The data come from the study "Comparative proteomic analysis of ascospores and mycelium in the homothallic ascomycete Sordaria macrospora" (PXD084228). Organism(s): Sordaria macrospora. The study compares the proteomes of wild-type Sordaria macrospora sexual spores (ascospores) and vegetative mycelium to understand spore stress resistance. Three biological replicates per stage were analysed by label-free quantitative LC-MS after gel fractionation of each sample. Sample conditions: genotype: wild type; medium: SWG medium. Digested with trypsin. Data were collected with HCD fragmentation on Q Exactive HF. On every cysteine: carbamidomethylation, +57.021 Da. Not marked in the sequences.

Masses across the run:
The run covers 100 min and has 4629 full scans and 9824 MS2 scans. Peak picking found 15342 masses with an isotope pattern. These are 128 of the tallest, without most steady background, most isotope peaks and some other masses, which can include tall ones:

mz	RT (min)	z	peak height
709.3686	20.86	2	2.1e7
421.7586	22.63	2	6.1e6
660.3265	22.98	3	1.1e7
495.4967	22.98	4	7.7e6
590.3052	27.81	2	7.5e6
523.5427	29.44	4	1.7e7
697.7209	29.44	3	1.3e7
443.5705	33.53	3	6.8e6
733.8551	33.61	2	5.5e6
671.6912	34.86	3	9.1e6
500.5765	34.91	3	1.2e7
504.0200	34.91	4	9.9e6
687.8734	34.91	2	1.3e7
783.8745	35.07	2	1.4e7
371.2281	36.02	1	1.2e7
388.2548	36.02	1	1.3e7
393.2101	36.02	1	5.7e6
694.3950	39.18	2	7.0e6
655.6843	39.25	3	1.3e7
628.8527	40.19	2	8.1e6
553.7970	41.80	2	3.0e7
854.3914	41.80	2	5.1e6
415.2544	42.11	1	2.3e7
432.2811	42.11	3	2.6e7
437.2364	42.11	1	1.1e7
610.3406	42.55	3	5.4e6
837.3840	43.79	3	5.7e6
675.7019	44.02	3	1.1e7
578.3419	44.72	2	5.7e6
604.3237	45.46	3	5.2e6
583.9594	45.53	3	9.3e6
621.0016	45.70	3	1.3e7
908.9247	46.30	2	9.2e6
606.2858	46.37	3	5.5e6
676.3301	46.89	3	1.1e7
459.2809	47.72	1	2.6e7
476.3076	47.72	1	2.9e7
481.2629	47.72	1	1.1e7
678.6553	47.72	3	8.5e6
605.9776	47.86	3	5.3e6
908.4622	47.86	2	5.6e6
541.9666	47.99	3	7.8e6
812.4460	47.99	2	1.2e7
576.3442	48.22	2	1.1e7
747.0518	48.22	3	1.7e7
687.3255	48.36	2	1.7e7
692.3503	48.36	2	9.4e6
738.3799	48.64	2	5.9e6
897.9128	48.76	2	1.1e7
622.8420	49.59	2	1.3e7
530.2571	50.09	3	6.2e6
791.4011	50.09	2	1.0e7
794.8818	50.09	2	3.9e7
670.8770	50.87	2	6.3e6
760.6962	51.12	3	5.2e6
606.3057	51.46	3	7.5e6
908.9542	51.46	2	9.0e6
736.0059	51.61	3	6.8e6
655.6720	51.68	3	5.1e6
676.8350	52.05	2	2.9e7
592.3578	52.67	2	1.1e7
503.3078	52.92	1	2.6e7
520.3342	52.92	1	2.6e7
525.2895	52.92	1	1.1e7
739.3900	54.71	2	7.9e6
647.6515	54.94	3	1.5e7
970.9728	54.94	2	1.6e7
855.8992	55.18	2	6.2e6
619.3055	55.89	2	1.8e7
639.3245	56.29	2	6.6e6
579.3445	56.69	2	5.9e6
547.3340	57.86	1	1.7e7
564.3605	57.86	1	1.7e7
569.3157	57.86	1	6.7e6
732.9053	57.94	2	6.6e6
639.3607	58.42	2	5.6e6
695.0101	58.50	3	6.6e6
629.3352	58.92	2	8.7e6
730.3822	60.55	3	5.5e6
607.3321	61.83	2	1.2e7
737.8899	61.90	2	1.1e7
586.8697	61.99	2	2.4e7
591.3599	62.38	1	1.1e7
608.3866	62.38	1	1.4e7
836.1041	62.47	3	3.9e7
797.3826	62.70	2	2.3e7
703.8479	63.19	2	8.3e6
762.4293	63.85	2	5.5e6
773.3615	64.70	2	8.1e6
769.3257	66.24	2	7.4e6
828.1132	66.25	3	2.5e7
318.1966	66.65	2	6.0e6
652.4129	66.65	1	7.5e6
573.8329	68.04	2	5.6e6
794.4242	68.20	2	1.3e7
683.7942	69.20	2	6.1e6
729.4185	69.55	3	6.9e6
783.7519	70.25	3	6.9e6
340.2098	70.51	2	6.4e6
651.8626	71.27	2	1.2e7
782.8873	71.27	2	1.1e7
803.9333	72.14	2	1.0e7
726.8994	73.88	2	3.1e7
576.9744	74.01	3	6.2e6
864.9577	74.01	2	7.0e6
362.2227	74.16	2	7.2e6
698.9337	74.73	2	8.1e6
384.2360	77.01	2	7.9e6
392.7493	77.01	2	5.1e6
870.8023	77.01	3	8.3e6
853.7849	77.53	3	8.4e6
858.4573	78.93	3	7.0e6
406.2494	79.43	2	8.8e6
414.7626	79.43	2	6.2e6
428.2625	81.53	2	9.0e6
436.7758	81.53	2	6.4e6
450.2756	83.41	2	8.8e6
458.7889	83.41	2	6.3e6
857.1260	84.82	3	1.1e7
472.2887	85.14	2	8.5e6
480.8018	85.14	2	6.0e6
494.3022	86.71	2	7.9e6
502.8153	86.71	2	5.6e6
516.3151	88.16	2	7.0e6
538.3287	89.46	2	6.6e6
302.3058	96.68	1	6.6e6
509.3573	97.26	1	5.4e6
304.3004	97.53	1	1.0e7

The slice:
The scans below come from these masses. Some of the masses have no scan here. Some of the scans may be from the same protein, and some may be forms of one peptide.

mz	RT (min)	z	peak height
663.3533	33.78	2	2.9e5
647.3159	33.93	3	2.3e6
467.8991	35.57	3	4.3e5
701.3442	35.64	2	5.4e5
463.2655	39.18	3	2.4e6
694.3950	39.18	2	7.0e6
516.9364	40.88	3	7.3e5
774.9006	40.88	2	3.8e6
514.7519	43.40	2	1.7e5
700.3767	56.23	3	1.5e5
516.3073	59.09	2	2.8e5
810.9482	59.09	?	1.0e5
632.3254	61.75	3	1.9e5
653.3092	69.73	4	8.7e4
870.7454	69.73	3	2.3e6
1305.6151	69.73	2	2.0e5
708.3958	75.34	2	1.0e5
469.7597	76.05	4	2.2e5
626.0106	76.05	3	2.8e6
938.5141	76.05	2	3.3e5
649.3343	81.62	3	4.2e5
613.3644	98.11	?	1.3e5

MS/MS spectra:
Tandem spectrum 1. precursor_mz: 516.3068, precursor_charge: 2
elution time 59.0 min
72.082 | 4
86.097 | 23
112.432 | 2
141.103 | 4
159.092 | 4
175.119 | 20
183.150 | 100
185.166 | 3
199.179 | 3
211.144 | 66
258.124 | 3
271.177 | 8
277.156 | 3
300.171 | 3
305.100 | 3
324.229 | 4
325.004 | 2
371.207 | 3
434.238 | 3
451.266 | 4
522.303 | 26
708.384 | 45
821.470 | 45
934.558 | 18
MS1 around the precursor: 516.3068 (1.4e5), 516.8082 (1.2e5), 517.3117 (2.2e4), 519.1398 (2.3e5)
Potential peptides:
#1 PLLWAYIR (prob. 0.99)
Peak labels: 175.12 y(1) | 451.27 y(3) | 522.30 y(4) | 708.38 y(5) | 821.47 y(6) | 934.56 y(7) | 211.14 b(2) | 324.23 b(3) | 271.18 y(2)-NH3 | 434.24 y(3)-NH3 | 183.15 a(2) | 258.12 internal-WA | 277.16 internal-YI | 300.17 internal-LW | 371.21 internal-LWA | 86.10 Imm-L/I | 159.09 Imm-W

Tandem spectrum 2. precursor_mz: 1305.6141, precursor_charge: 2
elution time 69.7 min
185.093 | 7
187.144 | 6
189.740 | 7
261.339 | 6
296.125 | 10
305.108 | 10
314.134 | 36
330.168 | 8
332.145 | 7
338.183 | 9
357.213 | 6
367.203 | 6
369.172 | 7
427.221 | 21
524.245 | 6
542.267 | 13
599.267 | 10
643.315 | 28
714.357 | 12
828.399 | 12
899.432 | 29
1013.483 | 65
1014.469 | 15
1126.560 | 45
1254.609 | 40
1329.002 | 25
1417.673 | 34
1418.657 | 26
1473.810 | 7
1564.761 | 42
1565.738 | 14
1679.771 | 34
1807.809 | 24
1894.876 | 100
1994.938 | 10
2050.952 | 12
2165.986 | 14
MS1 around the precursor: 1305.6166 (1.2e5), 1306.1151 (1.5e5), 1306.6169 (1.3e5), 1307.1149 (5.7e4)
Potential peptides:
#1 ETTIDGVSQDFYQLNANATGFYR (prob. 0.99)
Peak labels: 338.18 y(2) | 542.27 y(4) | 643.32 y(5) | 714.36 y(6) | 828.40 y(7) | 899.43 y(8) | 1013.48 y(9) | 1126.56 y(10) | 1254.61 y(11) | 1417.67 y(12) | 1564.76 y(13) | 1679.77 y(14) | 1807.81 y(15) | 1894.88 y(16) | 2050.95 y(18) | 2165.99 y(19) | 332.15 b(3) | 314.13 b(3)-H2O | 427.22 b(4)-H2O | 599.27 b(6)-H2O

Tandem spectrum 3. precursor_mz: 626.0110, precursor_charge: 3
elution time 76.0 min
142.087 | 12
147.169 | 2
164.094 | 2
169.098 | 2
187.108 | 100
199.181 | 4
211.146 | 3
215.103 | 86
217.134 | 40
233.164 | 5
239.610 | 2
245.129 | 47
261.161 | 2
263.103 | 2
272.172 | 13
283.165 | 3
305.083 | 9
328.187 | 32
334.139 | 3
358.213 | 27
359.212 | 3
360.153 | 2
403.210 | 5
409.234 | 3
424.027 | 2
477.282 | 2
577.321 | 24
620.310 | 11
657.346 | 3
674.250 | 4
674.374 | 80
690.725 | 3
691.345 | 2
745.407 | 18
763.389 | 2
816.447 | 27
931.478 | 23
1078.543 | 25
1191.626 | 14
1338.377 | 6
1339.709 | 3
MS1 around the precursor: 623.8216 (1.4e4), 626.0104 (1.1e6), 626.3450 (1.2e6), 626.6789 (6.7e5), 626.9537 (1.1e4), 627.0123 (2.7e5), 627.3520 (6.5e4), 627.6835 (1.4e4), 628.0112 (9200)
Potential peptides:
#1 DVLLPFLFDAAPPAHPR (prob. 0.99)
Peak labels: 272.17 y(2) | 409.23 y(3) | 577.32 y(5) | 674.37 y(6) | 745.41 y(7) | 816.45 y(8) | 931.48 y(9) | 1078.54 y(10) | 1191.63 y(11) | 215.10 b(2) | 328.19 b(3) | 657.35 y(6)-NH3 | 187.11 a(2) | 169.10 internal-AP | 211.15 internal-LP | 217.13 internal-PF-CO | 233.16 internal-FL-CO | 245.13 internal-PF | 261.16 internal-FL | 263.10 internal-FD | 334.14 internal-FDA | 358.21 internal-LPF | 403.21 internal-PPAH | 620.31 internal-PFLFD | 691.35 internal-PFLFDA

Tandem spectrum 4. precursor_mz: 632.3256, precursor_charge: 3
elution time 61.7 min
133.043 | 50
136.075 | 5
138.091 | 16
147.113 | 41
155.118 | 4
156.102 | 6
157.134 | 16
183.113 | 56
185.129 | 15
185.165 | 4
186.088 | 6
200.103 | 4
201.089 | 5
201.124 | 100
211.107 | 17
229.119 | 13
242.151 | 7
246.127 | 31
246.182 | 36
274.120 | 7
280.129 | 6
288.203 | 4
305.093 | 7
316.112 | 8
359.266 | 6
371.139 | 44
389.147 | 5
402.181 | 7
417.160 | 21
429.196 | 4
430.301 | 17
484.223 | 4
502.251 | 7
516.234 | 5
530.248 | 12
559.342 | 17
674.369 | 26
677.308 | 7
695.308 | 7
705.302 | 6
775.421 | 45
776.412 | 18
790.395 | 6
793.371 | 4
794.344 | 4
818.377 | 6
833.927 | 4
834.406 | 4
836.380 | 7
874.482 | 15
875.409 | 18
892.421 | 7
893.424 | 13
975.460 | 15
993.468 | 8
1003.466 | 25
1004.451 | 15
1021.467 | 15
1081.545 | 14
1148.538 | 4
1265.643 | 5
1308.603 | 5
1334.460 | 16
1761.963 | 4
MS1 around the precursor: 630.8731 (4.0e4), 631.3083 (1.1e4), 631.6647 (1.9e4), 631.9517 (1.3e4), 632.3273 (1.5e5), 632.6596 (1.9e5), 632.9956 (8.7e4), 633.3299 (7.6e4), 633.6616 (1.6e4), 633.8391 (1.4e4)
Potential peptides: unassigned

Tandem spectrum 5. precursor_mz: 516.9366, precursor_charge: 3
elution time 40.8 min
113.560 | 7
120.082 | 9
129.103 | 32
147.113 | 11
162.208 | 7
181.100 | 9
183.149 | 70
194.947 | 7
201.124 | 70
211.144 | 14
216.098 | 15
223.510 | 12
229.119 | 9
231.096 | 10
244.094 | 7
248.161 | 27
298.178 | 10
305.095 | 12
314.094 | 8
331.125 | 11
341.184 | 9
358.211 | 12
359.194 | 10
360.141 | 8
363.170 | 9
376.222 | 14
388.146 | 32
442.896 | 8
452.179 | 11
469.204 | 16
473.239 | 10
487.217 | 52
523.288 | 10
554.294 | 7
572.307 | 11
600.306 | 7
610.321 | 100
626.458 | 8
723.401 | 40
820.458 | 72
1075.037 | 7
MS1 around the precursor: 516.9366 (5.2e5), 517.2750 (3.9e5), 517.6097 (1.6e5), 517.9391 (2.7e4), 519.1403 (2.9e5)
Potential peptides:
#1 VGSQDIEPLSFQTK (prob. 0.99)
Peak labels: 147.11 y(1) | 248.16 y(2) | 376.22 y(3) | 523.29 y(4) | 610.32 y(5) | 723.40 y(6) | 820.46 y(7) | 487.22 b(5) | 600.31 b(6) | 358.21 y(3)-H2O | 359.19 y(3)-NH3 | 469.20 b(5)-H2O | 129.10 a(2) | 572.31 a(6) | 183.15 internal-PL-CO | 201.12 internal-LS | 211.14 internal-PL | 216.10 internal-SQ | 229.12 internal-DI | 244.09 internal-QD | 298.18 internal-PLS | 331.13 internal-SQD | 363.17 internal-SFQ | 388.15 internal-GSQD | 120.08 Imm-F

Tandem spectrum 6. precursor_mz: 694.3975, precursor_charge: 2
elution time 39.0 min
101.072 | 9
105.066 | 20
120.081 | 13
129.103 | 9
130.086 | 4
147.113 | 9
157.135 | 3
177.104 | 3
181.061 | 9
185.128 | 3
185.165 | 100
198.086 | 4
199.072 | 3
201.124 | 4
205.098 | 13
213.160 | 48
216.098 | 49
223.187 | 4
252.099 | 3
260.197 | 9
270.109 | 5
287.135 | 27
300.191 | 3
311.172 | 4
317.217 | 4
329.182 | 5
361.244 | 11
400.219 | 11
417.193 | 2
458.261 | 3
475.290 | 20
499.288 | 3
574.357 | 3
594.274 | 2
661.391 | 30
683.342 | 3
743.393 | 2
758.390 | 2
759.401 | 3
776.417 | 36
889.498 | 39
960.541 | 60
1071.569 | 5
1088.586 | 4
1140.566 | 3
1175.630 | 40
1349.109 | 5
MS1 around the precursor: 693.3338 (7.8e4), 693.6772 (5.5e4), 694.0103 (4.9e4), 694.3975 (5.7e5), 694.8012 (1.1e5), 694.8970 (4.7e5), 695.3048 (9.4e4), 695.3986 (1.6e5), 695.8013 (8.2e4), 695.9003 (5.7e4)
Potential peptides:
#1 VLSQALDSVNTLK (prob. 0.99)
Peak labels: 147.11 y(1) | 260.20 y(2) | 361.24 y(3) | 475.29 y(4) | 574.36 y(5) | 661.39 y(6) | 776.42 y(7) | 889.50 y(8) | 960.54 y(9) | 1088.59 y(10) | 1175.63 y(11) | 213.16 b(2) | 300.19 b(3) | 499.29 b(5) | 129.10 y(1)-H2O | 130.09 y(1)-NH3 | 458.26 y(4)-NH3 | 1071.57 y(10)-NH3 | 185.17 a(2) | 157.14 internal-AL-CO | 185.13 internal-AL | 198.09 internal-SQ-H2O | 201.12 internal-LS | 216.10 internal-SQ | 287.14 internal-SQA | 311.17 internal-LSQ-H2O | 329.18 internal-LSQ | 400.22 internal-LSQA | 101.07 Imm-Q

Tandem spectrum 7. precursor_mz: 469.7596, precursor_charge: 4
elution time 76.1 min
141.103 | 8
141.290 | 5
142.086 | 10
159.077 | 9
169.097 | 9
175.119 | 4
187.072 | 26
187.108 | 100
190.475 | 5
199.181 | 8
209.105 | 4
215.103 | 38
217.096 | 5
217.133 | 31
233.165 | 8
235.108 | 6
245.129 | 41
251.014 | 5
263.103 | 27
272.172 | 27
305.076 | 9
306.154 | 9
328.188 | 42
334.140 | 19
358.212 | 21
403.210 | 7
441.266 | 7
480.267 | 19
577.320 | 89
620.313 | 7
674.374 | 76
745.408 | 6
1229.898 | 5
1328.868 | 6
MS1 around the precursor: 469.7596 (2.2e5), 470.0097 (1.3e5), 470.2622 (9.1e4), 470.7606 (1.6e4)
The same neutral mass as scan 3, in a different charge state and at about the same time. The peaks in common include that scan's b(2), b(3), y(2), y(5), y(6) and y(7).
Potential peptides:
#1 DVLLPFLFDAAPPAHPR (prob. 0.99)
Peak labels: 175.12 y(1) | 272.17 y(2) | 480.27 y(4) | 577.32 y(5) | 674.37 y(6) | 745.41 y(7) | 215.10 b(2) | 328.19 b(3) | 441.27 b(4) | 187.11 a(2) | 141.10 internal-AP-CO | 159.08 internal-DA-CO | 169.10 internal-AP | 187.07 internal-DA | 209.11 internal-AH | 217.13 internal-PF-CO | 235.11 internal-FD-CO | 245.13 internal-PF | 263.10 internal-FD | 306.15 internal-PAH | 334.14 internal-FDA | 358.21 internal-LPF | 403.21 internal-PPAH

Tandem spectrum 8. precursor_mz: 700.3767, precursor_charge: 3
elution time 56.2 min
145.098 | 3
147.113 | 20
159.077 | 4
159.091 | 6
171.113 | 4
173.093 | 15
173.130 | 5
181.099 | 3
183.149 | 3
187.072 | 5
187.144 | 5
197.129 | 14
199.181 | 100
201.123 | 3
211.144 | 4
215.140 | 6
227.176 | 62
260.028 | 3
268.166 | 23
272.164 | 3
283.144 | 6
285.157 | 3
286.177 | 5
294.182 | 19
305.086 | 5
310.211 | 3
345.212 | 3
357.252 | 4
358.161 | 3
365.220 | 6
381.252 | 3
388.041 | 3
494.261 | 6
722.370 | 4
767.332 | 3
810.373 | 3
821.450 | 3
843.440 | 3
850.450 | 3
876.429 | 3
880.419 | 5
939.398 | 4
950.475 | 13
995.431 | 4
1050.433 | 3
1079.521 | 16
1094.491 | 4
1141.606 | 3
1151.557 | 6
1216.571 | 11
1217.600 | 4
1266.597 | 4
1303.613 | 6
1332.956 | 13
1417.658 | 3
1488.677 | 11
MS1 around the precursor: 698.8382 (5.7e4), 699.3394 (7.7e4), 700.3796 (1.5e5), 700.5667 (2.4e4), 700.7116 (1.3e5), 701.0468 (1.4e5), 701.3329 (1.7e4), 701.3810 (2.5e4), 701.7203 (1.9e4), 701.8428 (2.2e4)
Potential peptides:
#1 LLLTAVANSHEEVIDEAFK (prob. 0.99)
Peak labels: 147.11 y(1) | 294.18 y(2) | 365.22 y(3) | 494.26 y(4) | 722.37 y(6) | 821.45 y(7) | 950.48 y(8) | 1079.52 y(9) | 1216.57 y(10) | 1303.61 y(11) | 1417.66 y(12) | 1488.68 y(13) | 880.42 y(16)++ | 227.18 b(2) | 199.18 a(2) | 145.10 internal-TA-CO | 171.11 internal-AV | 173.09 internal-TA | 187.14 internal-LT-CO | 197.13 internal-LT-H2O | 215.14 internal-LT | 268.17 internal-LTA-H2O | 285.16 internal-VAN | 286.18 internal-LTA | 358.16 internal-EEV

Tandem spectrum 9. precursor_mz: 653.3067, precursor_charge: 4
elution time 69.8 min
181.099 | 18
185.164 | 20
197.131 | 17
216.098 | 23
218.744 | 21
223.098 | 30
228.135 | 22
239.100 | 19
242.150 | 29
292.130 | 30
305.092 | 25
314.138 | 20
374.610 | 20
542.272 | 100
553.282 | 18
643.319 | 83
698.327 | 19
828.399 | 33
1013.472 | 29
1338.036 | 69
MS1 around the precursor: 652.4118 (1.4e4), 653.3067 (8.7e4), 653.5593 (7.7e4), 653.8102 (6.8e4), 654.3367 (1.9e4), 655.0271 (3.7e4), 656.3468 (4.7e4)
Same neutral mass as scan 2, at another charge and at about the same time. The peaks in common include that scan's y(4), y(5), y(7) and y(9).
Potential peptides:
#1 ETTIDGVSQDFYQLNANATGFYR (prob. 0.60)
Peak labels: 542.27 y(4) | 643.32 y(5) | 828.40 y(7) | 1013.47 y(9) | 314.14 b(3)-H2O | 698.33 b(7)-H2O | 216.10 internal-SQ | 228.14 internal-LN | 242.15 internal-QL | 292.13 internal-YQ

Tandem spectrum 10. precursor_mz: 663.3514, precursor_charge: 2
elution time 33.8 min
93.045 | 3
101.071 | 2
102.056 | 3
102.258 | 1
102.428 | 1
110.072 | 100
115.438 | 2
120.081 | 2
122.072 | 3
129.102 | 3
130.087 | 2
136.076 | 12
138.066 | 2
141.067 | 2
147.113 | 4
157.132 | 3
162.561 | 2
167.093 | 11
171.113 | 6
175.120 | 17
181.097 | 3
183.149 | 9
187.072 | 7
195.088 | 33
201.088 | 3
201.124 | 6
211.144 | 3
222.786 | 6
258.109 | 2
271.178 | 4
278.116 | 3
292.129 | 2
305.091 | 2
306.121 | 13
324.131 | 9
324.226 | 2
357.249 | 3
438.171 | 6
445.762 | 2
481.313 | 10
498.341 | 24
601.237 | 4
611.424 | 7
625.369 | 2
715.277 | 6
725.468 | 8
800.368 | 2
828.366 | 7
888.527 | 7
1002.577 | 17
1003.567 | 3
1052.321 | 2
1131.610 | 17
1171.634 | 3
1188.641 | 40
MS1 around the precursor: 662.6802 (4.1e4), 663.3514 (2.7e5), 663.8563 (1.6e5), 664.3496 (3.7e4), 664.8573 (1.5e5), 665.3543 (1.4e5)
Potential peptides:
#1 HGENYNIPLLR (prob. 0.99)
Peak labels: 175.12 y(1) | 498.34 y(4) | 611.42 y(5) | 725.47 y(6) | 888.53 y(7) | 1002.58 y(8) | 1131.61 y(9) | 1188.64 y(10) | 195.09 b(2) | 324.13 b(3) | 438.17 b(4) | 601.24 b(5) | 715.28 b(6) | 828.37 b(7) | 271.18 y(2)-NH3 | 481.31 y(4)-NH3 | 306.12 b(3)-H2O | 167.09 a(2) | 800.37 a(7) | 183.15 internal-IP-CO | 187.07 internal-GE | 211.14 internal-IP | 278.12 internal-NY | 324.23 internal-IPL | 102.06 Imm-E | 110.07 Imm-H | 136.08 Imm-Y

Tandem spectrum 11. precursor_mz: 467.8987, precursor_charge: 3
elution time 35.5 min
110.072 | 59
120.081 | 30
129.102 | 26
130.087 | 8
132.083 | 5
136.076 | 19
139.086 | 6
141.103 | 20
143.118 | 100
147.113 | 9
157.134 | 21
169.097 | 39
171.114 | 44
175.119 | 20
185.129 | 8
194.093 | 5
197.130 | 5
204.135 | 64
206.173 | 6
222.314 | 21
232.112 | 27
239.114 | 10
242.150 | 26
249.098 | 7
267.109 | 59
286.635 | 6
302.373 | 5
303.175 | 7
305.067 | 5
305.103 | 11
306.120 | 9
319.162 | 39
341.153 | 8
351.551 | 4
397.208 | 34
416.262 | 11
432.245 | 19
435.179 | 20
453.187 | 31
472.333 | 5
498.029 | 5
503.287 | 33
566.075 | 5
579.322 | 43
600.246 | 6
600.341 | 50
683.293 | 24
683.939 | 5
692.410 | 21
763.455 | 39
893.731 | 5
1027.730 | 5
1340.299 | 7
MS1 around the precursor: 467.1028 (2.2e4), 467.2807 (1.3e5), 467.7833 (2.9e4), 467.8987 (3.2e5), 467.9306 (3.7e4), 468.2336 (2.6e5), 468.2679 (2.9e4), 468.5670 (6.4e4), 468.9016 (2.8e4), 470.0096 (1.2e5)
Potential peptides:
#1 HEWFTTPAIDGK (prob. 0.99)
Peak labels: 147.11 y(1) | 204.14 y(2) | 319.16 y(3) | 432.25 y(4) | 503.29 y(5) | 600.34 y(6) | 267.11 b(2) | 453.19 b(3) | 600.25 b(4) | 129.10 y(1)-H2O | 130.09 y(1)-NH3 | 249.10 b(2)-H2O | 435.18 b(3)-H2O | 683.29 b(5)-H2O | 239.11 a(2) | 141.10 internal-PA-CO | 157.13 internal-AI-CO | 169.10 internal-PA | 185.13 internal-AI | 397.21 internal-PAID | 110.07 Imm-H | 120.08 Imm-F
Further peaks fit a co-eluting peptide: GIALYLQR [z=2] - 171.11 b(2) | 175.12 y(1) | 242.15 b(3) | 416.26 y(3) | 579.32 y(4) | 692.41 y(5)

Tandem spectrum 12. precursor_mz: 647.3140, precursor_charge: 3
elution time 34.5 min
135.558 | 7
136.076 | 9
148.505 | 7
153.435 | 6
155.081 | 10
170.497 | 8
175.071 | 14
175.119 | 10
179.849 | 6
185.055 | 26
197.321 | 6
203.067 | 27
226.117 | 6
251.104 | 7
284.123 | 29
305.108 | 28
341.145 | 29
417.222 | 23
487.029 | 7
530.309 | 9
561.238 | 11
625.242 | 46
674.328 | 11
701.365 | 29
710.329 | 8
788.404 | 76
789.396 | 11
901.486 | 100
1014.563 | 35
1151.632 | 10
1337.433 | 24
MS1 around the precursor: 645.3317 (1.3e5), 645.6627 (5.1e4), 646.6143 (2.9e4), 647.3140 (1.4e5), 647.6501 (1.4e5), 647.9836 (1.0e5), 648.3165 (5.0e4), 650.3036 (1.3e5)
Potential peptides:
#1 DSVPGADM(ox)HILSGNLAGNR (prob. 0.98)
Peak labels: 175.12 y(1) | 417.22 y(4) | 530.31 y(5) | 701.37 y(7) | 788.40 y(8) | 901.49 y(9) | 1014.56 y(10) | 1151.63 y(11) | 203.07 b(2) | 185.06 b(2)-H2O | 284.12 b(3)-H2O | 175.07 a(2) | 155.08 internal-PG | 226.12 internal-PGA | 341.15 internal-PGAD | 625.24 internal-PGADM(ox)H

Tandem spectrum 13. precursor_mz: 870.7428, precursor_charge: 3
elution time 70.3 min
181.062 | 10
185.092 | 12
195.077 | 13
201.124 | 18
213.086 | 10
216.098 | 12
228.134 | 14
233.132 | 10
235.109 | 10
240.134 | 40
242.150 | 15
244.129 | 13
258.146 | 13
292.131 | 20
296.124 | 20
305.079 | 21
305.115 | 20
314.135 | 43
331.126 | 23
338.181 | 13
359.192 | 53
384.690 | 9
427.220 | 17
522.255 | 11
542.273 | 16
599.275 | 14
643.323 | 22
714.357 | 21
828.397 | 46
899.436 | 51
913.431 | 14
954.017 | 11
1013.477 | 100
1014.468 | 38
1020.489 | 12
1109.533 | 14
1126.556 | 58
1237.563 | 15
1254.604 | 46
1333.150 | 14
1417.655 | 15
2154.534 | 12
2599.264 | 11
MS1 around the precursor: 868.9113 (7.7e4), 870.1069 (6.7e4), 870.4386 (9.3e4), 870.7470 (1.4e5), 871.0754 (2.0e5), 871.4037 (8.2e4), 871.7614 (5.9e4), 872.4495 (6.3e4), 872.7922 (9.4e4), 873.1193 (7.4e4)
Same neutral mass as scan 2, at another charge. The peaks in common include scan 2's y(4), y(5), y(6), y(7), y(8), y(9), y(10) and y(11).
Potential peptides:
#1 ETTIDGVSQDFYQLNANATGFYR (prob. 0.90)
Peak labels: 338.18 y(2) | 542.27 y(4) | 643.32 y(5) | 714.36 y(6) | 828.40 y(7) | 899.44 y(8) | 1013.48 y(9) | 1126.56 y(10) | 1254.60 y(11) | 1109.53 y(10)-NH3 | 213.09 b(2)-H2O | 314.14 b(3)-H2O | 427.22 b(4)-H2O | 599.28 b(6)-H2O | 913.43 b(9)-H2O | 216.10 internal-SQ | 228.13 internal-LN | 242.15 internal-QL | 244.13 internal-GVS | 331.13 internal-SQD

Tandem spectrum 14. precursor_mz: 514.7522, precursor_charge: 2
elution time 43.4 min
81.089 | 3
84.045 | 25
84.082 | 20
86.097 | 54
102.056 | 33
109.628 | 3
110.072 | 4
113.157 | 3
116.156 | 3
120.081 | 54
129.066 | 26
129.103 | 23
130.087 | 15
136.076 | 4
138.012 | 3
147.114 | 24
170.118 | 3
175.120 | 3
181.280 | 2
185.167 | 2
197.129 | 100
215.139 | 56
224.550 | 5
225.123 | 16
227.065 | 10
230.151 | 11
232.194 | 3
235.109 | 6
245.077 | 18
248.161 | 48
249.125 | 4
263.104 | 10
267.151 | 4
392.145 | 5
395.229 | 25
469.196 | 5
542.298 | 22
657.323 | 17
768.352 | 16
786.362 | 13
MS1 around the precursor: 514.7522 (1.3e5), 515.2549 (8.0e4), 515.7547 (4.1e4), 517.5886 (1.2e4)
Potential peptides:
#1 EIEDFFTK (prob. 0.99)
Peak labels: 147.11 y(1) | 248.16 y(2) | 395.23 y(3) | 542.30 y(4) | 657.32 y(5) | 786.36 y(6) | 129.10 y(1)-H2O | 130.09 y(1)-NH3 | 230.15 y(2)-H2O | 768.35 y(6)-H2O | 225.12 b(2)-H2O | 469.20 b(4)-H2O | 102.06 a(1) | 215.14 a(2) | 227.07 internal-ED-H2O | 235.11 internal-DF-CO | 245.08 internal-ED | 249.13 internal-FT | 263.10 internal-DF | 392.15 internal-EDF | 84.05 Imm-E-H2O | 84.08 Imm-K-NH3 | 86.10 Imm-L/I | 120.08 Imm-F

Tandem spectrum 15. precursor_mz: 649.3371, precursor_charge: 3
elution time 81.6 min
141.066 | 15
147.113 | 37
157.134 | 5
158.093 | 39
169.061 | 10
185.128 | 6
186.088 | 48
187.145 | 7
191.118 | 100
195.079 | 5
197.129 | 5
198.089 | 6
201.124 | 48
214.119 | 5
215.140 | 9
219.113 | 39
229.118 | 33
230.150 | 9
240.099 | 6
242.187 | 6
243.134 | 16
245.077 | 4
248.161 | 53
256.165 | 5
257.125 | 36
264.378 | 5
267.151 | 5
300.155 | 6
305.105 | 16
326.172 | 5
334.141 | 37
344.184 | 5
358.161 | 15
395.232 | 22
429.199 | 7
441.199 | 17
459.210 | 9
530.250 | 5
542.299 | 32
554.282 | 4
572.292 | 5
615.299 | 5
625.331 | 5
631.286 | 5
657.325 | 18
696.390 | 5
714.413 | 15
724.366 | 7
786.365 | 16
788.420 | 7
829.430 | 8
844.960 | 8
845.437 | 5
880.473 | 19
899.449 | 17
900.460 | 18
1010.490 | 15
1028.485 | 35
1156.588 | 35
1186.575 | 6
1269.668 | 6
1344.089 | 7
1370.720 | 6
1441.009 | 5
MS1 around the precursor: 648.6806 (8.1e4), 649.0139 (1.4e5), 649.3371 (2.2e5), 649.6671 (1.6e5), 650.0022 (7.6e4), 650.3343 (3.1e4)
Compared with scan 14, this peptide measures about 917.50 Da heavier. The peaks in common include scan 14's y(1), y(2), y(3), y(4), y(5) and y(6).
Potential peptides:
#1 FADLETLKEIEDFFTK (prob. 0.90)
Peak labels: 147.11 y(1) | 248.16 y(2) | 395.23 y(3) | 542.30 y(4) | 657.33 y(5) | 786.37 y(6) | 899.45 y(7) | 1028.49 y(8) | 1156.59 y(9) | 1269.67 y(10) | 1370.72 y(11) | 219.11 b(2) | 334.14 b(3) | 230.15 y(2)-H2O | 1010.49 y(8)-H2O | 572.29 b(10)-NH3++ | 191.12 a(2) | 187.15 internal-TL-CO | 197.13 internal-TL-H2O | 201.12 internal-DL-CO | 215.14 internal-TL | 229.12 internal-DL | 242.19 internal-LK | 243.13 internal-LE | 245.08 internal-ED | 300.16 internal-ADL | 326.17 internal-LET-H2O | 344.18 internal-LET | 358.16 internal-DLE | 429.20 internal-ADLE | 459.21 internal-DLET

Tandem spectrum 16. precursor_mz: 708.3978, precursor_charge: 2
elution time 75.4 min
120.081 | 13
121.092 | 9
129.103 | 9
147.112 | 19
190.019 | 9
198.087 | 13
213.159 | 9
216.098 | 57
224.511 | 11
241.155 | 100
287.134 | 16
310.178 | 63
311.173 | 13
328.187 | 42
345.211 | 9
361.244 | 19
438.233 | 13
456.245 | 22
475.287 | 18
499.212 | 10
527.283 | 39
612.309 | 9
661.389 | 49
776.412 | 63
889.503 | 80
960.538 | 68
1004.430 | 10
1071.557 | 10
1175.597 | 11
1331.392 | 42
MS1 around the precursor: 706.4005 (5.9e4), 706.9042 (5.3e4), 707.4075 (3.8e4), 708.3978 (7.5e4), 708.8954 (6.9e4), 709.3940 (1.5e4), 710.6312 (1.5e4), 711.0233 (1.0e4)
Against scan 6, the neutral mass is about 28.00 Da heavier. Recurring here: scan 6's y(1), y(3), y(4), y(6), y(7), y(8) and y(9). Shifted by that mass: that scan's b(2) to 241.16, b(3) to 328.19, b(5) to 527.28.
Potential peptides:
#1 (fo)-VLSQALDSVNTLK (prob. 0.90)
Peak labels: 147.11 y(1) | 361.24 y(3) | 475.29 y(4) | 661.39 y(6) | 776.41 y(7) | 889.50 y(8) | 960.54 y(9) | 241.16 b(2) | 328.19 b(3) | 456.25 b(4) | 527.28 b(5) | 129.10 y(1)-H2O | 1071.56 y(10)-NH3 | 310.18 b(3)-H2O | 438.23 b(4)-H2O | 213.16 a(2) | 198.09 internal-SQ-H2O | 216.10 internal-SQ | 287.13 internal-SQA

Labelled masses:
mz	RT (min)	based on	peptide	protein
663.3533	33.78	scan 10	HGENYNIPLLR	Leukotriene A-4 hydrolase homolog (A0A8S9A0X3)
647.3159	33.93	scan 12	DSVPGADM(ox)HILSGNLAGNR	Leukotriene A-4 hydrolase homolog (A0A8S9A0X3)
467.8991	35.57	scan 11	HEWFTTPAIDGK	Leukotriene A-4 hydrolase homolog (A0A8S9A0X3)
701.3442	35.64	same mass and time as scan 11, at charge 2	HEWFTTPAIDGK	Leukotriene A-4 hydrolase homolog (A0A8S9A0X3)
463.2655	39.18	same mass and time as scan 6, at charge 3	VLSQALDSVNTLK	Leukotriene A-4 hydrolase homolog (A0A8S9A0X3)
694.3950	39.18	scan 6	VLSQALDSVNTLK	Leukotriene A-4 hydrolase homolog (A0A8S9A0X3)
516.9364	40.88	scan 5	VGSQDIEPLSFQTK	Leukotriene A-4 hydrolase homolog (A0A8S9A0X3)
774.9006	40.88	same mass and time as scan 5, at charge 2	VGSQDIEPLSFQTK	Leukotriene A-4 hydrolase homolog (A0A8S9A0X3)
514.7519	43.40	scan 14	EIEDFFTK	Leukotriene A-4 hydrolase homolog (A0A8S9A0X3)
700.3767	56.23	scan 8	LLLTAVANSHEEVIDEAFK	Leukotriene A-4 hydrolase homolog (A0A8S9A0X3)
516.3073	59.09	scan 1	PLLWAYIR	Leukotriene A-4 hydrolase homolog (A0A8S9A0X3)
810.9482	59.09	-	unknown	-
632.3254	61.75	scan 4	unknown	-
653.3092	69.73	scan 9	ETTIDGVSQDFYQLNANATGFYR (uncertain)	Leukotriene A-4 hydrolase homolog (A0A8S9A0X3), if the peptide is right
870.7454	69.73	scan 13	ETTIDGVSQDFYQLNANATGFYR	Leukotriene A-4 hydrolase homolog (A0A8S9A0X3)
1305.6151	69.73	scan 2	ETTIDGVSQDFYQLNANATGFYR	Leukotriene A-4 hydrolase homolog (A0A8S9A0X3)
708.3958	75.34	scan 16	(fo)-VLSQALDSVNTLK	Leukotriene A-4 hydrolase homolog (A0A8S9A0X3)
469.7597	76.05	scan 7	DVLLPFLFDAAPPAHPR	Leukotriene A-4 hydrolase homolog (A0A8S9A0X3)
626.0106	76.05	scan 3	DVLLPFLFDAAPPAHPR	Leukotriene A-4 hydrolase homolog (A0A8S9A0X3)
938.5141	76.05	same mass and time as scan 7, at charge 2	DVLLPFLFDAAPPAHPR	Leukotriene A-4 hydrolase homolog (A0A8S9A0X3)
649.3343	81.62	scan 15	FADLETLKEIEDFFTK	Leukotriene A-4 hydrolase homolog (A0A8S9A0X3)
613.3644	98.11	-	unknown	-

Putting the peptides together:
- Scans 1, 2, 3, 5, 6, 7, 8, 10, 11, 12, 13, 14, 15 and 16: 11 peptides of Leukotriene A-4 hydrolase homolog (SMACR_09169, A0A8S9A0X3). These scans cover residues 652-688, 747-759, 793-803, 806-824, 864-875, 893-928, 932-939 and 967-982 of its 1022 residues. Scan 9 may belong here too.